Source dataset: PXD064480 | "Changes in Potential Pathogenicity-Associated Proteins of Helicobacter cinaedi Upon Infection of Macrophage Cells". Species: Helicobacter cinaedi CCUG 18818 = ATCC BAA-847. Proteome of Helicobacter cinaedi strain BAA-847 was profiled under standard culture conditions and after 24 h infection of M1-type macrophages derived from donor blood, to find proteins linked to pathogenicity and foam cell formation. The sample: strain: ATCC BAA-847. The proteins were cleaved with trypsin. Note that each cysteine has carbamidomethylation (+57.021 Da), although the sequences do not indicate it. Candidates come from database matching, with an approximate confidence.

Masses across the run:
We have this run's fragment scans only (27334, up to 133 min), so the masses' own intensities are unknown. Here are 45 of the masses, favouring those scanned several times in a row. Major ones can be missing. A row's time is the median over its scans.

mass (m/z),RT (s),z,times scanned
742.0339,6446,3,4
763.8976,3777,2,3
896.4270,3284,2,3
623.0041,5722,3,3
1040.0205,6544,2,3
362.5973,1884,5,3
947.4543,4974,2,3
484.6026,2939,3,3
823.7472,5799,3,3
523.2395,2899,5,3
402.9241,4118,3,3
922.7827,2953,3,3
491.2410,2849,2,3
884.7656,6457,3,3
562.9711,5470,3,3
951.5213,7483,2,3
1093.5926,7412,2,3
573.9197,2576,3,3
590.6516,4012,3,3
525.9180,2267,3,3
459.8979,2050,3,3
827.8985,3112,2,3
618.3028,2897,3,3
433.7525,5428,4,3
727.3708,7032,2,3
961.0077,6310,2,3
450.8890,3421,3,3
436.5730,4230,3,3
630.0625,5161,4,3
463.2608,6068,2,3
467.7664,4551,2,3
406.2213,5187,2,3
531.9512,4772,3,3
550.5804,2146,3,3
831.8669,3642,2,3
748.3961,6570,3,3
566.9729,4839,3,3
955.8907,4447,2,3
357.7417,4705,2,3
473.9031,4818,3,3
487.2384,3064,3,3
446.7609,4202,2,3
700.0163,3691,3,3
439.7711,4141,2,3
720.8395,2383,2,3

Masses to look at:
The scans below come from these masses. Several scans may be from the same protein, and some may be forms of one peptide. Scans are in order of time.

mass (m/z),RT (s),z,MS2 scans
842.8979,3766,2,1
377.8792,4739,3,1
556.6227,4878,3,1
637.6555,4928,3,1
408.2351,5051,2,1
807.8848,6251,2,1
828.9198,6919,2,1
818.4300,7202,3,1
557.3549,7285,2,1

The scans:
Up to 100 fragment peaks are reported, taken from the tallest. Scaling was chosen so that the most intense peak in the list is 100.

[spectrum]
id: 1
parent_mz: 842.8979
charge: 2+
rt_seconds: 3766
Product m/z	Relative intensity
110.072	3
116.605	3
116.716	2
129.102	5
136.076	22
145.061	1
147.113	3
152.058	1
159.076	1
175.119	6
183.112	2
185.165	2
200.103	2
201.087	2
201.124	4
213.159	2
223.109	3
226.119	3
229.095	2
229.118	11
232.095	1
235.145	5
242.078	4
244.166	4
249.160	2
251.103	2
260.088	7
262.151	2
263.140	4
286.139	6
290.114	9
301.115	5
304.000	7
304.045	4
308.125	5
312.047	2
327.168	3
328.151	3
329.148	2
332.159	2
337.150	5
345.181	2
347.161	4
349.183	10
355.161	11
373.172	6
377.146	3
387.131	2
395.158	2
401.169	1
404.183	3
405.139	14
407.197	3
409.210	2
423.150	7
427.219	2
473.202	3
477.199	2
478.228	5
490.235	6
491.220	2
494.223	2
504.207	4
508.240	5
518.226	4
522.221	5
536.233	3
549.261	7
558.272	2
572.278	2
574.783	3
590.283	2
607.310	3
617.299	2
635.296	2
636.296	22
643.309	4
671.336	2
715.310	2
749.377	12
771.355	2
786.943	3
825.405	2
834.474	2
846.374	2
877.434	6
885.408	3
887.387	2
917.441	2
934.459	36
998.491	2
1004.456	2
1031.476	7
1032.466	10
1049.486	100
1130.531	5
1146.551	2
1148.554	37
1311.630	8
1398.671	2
Peak labels: {"y1": 175.119, "y2": 262.151, "y3": 349.183, "y4": 478.228, "y5": 549.261, "y6": 636.296, "y7": 749.377, "y8": 877.434, "y9": 934.459, "y10": 1049.486, "y11": 1148.554, "y11^2+": 574.783, "y12": 1311.630, "b2": 229.118, "b3": 286.139, "b4": 373.172, "b5": 536.233, "b6": 635.296, "y3-17": 332.159, "y9-17": 917.441, "y10-17": 1032.466, "y11-18": 1130.531, "b4-18": 355.161, "b5-18": 518.226, "b6-18": 617.299, "b10-17": 1031.476, "a2": 201.124, "a5": 508.240, "a6": 607.310, "internal GS": 145.061, "internal SA": 159.076, "internal AE": 201.087, "internal SY-28": 223.109, "internal YV-28": 235.145, "internal DGS-18": 242.078, "internal SY": 251.103, "internal DGS": 260.088, "internal YV": 263.140, "internal GSY-18": 290.114, "internal N[+0.9840]GQ": 301.115, "internal GSY": 308.125, "internal DGSY": 423.150, "imm. Y": 136.076}
Leading candidate: LDGSYVN[+0.9840]GQISAESSR isolated at M+1
ID confidence: 0.90
Alternatives: none in contention

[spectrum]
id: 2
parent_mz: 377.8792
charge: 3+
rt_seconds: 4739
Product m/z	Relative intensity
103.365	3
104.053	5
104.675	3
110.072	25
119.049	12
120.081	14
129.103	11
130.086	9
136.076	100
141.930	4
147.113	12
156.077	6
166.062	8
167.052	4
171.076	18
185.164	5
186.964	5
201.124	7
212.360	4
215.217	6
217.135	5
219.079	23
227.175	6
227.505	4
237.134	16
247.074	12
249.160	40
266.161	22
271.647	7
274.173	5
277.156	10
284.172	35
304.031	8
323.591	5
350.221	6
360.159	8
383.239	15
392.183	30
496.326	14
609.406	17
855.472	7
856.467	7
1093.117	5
Peak labels: {"y1": 147.113, "y2": 284.172, "y3": 383.239, "y4": 496.326, "y5": 609.406, "y7": 855.472, "b2": 277.156, "b3": 392.183, "y1-18": 129.103, "y1-17": 130.086, "y2-18": 266.161, "a2": 249.160, "internal DM-28": 219.079, "internal LL": 227.175, "internal VH": 237.134, "internal DM": 247.074, "internal LVH": 350.221, "internal IDM": 360.159, "imm. M": 104.053, "imm. H": 110.072, "imm. Y": 136.076}
Leading candidate: YIDMLLVHK
ID confidence: 0.99
Alternatives: none in contention

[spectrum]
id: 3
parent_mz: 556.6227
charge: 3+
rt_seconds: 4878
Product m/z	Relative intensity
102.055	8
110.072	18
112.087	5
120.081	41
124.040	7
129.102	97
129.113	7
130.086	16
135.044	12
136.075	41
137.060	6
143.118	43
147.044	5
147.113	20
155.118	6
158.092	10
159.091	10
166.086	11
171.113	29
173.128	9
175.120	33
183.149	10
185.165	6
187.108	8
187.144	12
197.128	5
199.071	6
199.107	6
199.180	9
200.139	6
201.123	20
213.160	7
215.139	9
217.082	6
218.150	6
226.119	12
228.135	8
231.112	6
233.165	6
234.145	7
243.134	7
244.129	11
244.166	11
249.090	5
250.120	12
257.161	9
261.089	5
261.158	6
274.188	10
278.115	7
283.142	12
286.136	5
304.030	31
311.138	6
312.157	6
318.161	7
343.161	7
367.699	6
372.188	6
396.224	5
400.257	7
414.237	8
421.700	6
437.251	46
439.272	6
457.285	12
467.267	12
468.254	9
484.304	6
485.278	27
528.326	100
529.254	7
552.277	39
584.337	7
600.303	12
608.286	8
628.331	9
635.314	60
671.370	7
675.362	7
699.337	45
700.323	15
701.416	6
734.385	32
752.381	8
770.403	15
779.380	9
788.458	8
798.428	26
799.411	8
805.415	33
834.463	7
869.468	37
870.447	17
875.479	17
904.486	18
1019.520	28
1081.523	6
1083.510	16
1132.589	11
Peak labels: nothing assigned
Leading candidate: not identified
Seems to contain ions of: VAGDKLDVAVM[+15.9949]DYVR (3+), giving b2 171.113, y1 175.120, b3 228.135, y2 274.188, b4 343.161, y3 437.251, y4 552.277, b6 584.337, b9 869.468, y9 1083.510

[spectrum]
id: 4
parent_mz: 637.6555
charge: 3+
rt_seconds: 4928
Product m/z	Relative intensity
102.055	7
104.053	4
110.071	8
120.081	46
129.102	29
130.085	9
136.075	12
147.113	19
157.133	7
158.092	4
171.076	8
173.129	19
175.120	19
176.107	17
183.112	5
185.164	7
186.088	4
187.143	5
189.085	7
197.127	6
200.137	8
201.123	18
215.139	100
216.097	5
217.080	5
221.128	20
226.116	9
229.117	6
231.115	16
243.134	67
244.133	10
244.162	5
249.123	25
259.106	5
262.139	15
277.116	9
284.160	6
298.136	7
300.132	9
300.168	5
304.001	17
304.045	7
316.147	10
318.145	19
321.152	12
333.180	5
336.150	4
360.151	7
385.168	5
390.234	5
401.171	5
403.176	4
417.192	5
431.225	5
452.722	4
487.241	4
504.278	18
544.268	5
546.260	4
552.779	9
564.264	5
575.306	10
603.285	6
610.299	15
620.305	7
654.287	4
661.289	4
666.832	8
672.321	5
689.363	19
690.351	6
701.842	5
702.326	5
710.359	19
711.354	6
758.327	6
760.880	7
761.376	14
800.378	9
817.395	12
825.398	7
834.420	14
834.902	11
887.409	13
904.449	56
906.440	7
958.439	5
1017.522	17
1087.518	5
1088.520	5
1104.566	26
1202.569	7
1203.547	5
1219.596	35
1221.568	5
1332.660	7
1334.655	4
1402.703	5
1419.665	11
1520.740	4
Peak labels: {"y1": 147.113, "y2": 262.139, "y3": 390.234, "y4": 504.278, "y5": 575.306, "y6": 689.363, "y8": 904.449, "y8^2+": 452.722, "y9": 1017.522, "y10": 1104.566, "y10^2+": 552.779, "y11": 1219.596, "y11^2+": 610.299, "y12": 1332.660, "y12^2+": 666.832, "y13^2+": 710.359, "y14^2+": 760.880, "y15^2+": 834.420, "b2": 243.134, "b14": 1520.740, "y1-18": 129.102, "y1-17": 130.085, "y2-18": 244.133, "y6-17": 672.321, "y7-17": 800.378, "y8-17": 887.409, "y10-17": 1087.518, "y10-17^2+": 544.268, "y11-17": 1202.569, "y13-17": 1402.703, "y13-17^2+": 701.842, "y15-18^2+": 825.398, "a2": 215.139, "internal NA-28": 158.092, "internal TS-18": 171.076, "internal SL-28": 173.129, "internal SL-18": 183.112, "internal NA": 186.088, "internal TS": 189.085, "internal SL": 201.123, "internal SQ": 216.097, "internal FT-28": 221.128, "internal LD": 229.117, "internal FT": 249.123, "internal EF-18": 259.106, "internal EF": 277.116, "internal NAN": 300.132, "imm. E": 102.055, "imm. F": 120.081, "y14^2+ isotope": 761.376, "y10-17 isotope": 1088.520}
Leading candidate: IEFTSLDSLSQNANKDK isolated at M+1
ID confidence: 0.99
Alternatives: none in contention

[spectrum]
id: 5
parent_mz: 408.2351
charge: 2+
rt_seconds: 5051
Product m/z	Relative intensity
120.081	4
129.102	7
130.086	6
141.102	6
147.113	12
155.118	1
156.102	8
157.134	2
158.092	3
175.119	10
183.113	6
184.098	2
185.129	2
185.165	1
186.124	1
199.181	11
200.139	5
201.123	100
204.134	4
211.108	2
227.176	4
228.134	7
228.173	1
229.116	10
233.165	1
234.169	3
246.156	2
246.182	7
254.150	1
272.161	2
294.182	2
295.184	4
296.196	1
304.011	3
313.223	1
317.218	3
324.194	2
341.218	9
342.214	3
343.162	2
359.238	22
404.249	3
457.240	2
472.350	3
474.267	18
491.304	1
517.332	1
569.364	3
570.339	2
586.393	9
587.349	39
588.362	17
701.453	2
Peak labels: {"y1": 175.119, "y2": 246.156, "y3": 359.238, "y4": 474.267, "y5": 587.349, "y5^2+": 294.182, "b2": 229.116, "y1-17": 158.092, "y3-17": 342.214, "y4-17": 457.240, "b2-18": 211.108, "b3-18": 324.194, "a2": 201.123, "internal IA-28": 157.134, "internal IA": 185.129}
Leading candidate: DILDIAR
ID confidence: 0.99
Alternatives: none in contention
Probably co-isolated: LLALSLGK (2+), giving y1 147.113, y2 204.134, b2 227.176, y3 317.218, y4 404.249, y5 517.332, y7 701.453

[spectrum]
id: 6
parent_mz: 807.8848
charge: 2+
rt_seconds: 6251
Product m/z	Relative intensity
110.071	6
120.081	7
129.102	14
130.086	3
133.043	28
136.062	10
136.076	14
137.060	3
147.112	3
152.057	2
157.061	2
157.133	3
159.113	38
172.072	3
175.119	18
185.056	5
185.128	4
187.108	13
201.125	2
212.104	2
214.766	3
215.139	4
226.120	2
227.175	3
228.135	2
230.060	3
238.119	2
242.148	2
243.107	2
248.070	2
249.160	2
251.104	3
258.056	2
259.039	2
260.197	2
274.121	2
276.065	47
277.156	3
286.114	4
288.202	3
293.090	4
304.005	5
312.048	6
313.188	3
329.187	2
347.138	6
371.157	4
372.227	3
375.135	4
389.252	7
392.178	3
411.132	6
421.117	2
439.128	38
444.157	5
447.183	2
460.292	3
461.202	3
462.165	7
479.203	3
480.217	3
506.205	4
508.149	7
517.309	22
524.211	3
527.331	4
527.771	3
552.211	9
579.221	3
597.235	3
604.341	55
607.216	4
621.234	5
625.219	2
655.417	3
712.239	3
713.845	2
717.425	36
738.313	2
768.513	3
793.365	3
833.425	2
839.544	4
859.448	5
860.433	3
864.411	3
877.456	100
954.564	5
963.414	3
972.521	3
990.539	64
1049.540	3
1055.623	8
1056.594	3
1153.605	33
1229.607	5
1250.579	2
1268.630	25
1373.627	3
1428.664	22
Peak labels: {"y1": 175.119, "y2": 288.202, "y3": 389.252, "y4": 460.292, "y5": 517.309, "y6": 604.341, "y7": 717.425, "y8": 877.456, "y9": 990.539, "y10": 1153.605, "y11": 1268.630, "y12": 1428.664, "b2": 187.108, "b3": 347.138, "b4": 462.165, "b6": 738.313, "y3-17": 372.227, "y8-18": 859.448, "y8-17": 860.433, "y9-18": 972.521, "b4-18": 444.157, "b5-18": 607.216, "a2": 159.113, "internal IS": 201.125, "internal TL": 215.139, "internal CD-28": 248.070, "internal YL-28": 249.160, "internal LC": 274.121, "internal CD": 276.065, "internal YL": 277.156, "internal VCD": 375.135, "internal CDY": 439.128, "internal CDYL": 552.211, "imm. C(cam)": 133.043, "imm. Y": 136.076}
Leading candidate: SVCDYLCISGATLR
ID confidence: 0.99
Alternatives: none in contention

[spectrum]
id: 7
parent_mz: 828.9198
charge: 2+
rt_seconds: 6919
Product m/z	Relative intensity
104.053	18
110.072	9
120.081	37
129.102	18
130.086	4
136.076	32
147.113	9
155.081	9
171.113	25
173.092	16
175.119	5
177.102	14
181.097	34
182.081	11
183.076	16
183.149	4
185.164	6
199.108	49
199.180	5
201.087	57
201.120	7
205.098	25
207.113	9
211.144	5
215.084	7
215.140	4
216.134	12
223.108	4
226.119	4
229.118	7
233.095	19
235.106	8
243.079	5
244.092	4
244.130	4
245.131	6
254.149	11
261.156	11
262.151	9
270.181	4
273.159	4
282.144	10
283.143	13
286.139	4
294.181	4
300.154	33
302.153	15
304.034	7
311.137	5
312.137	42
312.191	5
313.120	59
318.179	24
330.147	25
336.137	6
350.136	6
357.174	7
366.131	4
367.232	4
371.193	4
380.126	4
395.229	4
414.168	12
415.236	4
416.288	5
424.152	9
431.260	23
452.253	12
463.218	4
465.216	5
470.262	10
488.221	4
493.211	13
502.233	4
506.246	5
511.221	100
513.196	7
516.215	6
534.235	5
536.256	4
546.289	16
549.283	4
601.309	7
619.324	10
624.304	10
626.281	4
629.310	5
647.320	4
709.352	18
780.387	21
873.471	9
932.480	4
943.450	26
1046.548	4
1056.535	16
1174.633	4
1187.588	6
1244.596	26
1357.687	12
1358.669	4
Peak labels: {"y1": 147.113, "y2": 261.156, "y3": 318.179, "y4": 431.260, "y5": 546.289, "y6": 709.352, "y7": 780.387, "y8": 943.450, "y9": 1056.535, "y10": 1187.588, "y11": 1244.596, "y12": 1357.687, "b2": 201.087, "b3": 300.154, "b5": 470.262, "b6": 601.309, "y1-18": 129.102, "y1-17": 130.086, "y2-17": 244.130, "y8-18^2+": 463.218, "b2-18": 183.076, "b3-18": 282.144, "b4-18": 395.229, "b5-18": 452.253, "a2": 173.092, "internal VIG": 270.181, "internal DLG": 286.139, "internal IGM": 302.153, "internal AYD": 350.136, "internal IGML": 415.236, "internal GMLY": 465.216, "internal YAYD": 513.196, "imm. M": 104.053, "imm. Y": 136.076}
Leading candidate: EAVIGMLYAYDLGNK
ID confidence: 0.99
Alternatives: none in contention

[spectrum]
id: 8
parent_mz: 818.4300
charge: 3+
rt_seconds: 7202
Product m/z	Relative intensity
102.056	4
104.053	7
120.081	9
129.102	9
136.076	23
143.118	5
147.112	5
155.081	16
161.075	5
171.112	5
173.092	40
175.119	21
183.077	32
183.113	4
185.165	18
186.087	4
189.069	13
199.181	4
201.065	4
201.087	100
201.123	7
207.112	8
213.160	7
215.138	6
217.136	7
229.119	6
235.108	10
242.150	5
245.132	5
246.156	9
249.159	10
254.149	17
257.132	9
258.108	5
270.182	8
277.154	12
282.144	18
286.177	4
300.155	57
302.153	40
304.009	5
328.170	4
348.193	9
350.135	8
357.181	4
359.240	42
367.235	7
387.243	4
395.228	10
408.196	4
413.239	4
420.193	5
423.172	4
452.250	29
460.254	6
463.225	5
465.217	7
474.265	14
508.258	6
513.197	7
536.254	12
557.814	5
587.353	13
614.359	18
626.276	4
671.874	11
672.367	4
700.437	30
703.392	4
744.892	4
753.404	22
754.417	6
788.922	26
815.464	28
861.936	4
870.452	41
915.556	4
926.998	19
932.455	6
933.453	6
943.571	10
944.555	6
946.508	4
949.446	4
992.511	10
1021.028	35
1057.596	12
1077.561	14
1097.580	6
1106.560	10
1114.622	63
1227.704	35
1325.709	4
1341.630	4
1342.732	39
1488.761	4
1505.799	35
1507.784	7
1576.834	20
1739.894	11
Relative to scan 7, this peptide measures about 796.44 Da heavier. The peaks in common include that scan's b2 and b3. Moved by the same mass: that scan's y1 to 943.571 (y8 here), y2 to 1057.596 (y9 here), y3 to 1114.622 (y10 here), y4 to 1227.704 (y11 here), y5 to 1342.732 (y12 here).
Peak labels: {"y1": 175.119, "y2": 246.156, "y3": 359.240, "y4": 474.265, "y5": 587.353, "y6": 700.437, "y7": 815.464, "y8": 943.571, "y9": 1057.596, "y10": 1114.622, "y10^2+": 557.814, "y11": 1227.704, "y11^2+": 614.359, "y12": 1342.732, "y12^2+": 671.874, "y13": 1505.799, "y13^2+": 753.404, "y14": 1576.834, "y14^2+": 788.922, "y15": 1739.894, "y15^2+": 870.452, "y16^2+": 926.998, "y17^2+": 992.511, "y18^2+": 1021.028, "y19^2+": 1077.561, "b2": 201.087, "b3": 300.155, "b4": 413.239, "y10-17": 1097.580, "y12-17": 1325.709, "y13-17": 1488.761, "y13-17^2+": 744.892, "y15-17^2+": 861.936, "b2-18": 183.077, "b3-18": 282.144, "b4-18": 395.228, "b5-18": 452.250, "a1": 102.056, "a2": 173.092, "internal AV-28": 143.118, "internal GM-28": 161.075, "internal AV": 171.112, "internal VI-28": 185.165, "internal GM": 189.069, "internal DL-28": 201.123, "internal YA-28": 207.112, "internal VI": 213.160, "internal ML-28": 217.136, "internal DL": 229.119, "internal YA": 235.108, "internal ML": 245.132, "internal LY-28": 249.159, "internal VIG": 270.182, "internal LY": 277.154, "internal IGM": 302.153, "internal LYA": 348.193, "internal AYD": 350.135, "internal MLY": 408.196, "internal GMLY": 465.217, "internal YAYD": 513.197, "imm. M": 104.053, "imm. Y": 136.076}
Leading candidate: EAVIGMLYAYDLGNKDILDIAR
ID confidence: 0.99
Alternatives: none in contention

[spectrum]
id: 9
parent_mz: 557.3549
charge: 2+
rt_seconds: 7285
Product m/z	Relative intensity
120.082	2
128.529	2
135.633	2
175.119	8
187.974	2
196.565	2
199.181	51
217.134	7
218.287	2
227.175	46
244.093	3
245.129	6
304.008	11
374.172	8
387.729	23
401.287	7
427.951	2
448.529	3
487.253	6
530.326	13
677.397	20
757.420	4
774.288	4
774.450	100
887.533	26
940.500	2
Peak labels: {"y1": 175.119, "y3": 401.287, "y4": 530.326, "y5": 677.397, "y6": 774.450, "y6^2+": 387.729, "y7": 887.533, "b2": 227.175, "y6-17": 757.420, "a2": 199.181, "internal PF-28": 217.134, "internal PF": 245.129, "internal PFE": 374.172, "internal LPFE": 487.253, "imm. F": 120.082}
Leading candidate: LLLPFEILR
ID confidence: 0.99
Alternatives: none in contention

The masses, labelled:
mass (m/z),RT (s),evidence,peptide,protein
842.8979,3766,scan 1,LDGSYVN[+0.9840]GQISAESSR isolated at M+1,ribD
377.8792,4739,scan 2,YIDMLLVHK,ribD
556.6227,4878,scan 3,no label,-
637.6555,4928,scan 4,IEFTSLDSLSQNANKDK isolated at M+1,nusB
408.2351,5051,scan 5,DILDIAR,nusB
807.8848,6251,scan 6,SVCDYLCISGATLR,ribD
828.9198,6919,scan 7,EAVIGMLYAYDLGNK,nusB
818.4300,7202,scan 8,EAVIGMLYAYDLGNKDILDIAR,nusB
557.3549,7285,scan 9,LLLPFEILR,ribD

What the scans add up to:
- Scans 1, 2, 6 and 9: 4 peptides of Riboflavin biosynthesis protein (ribD, A0AAI8MLU3). These scans cover residues 163-171, 185-200, 208-221 and 287-295 of its 330 residues.
- Scans 4, 5, 7 and 8: 4 peptides of Transcription antitermination protein NusB (nusB, A0AAI8MMK1). These scans cover residues 9-30 and 145-161 of its 165 residues.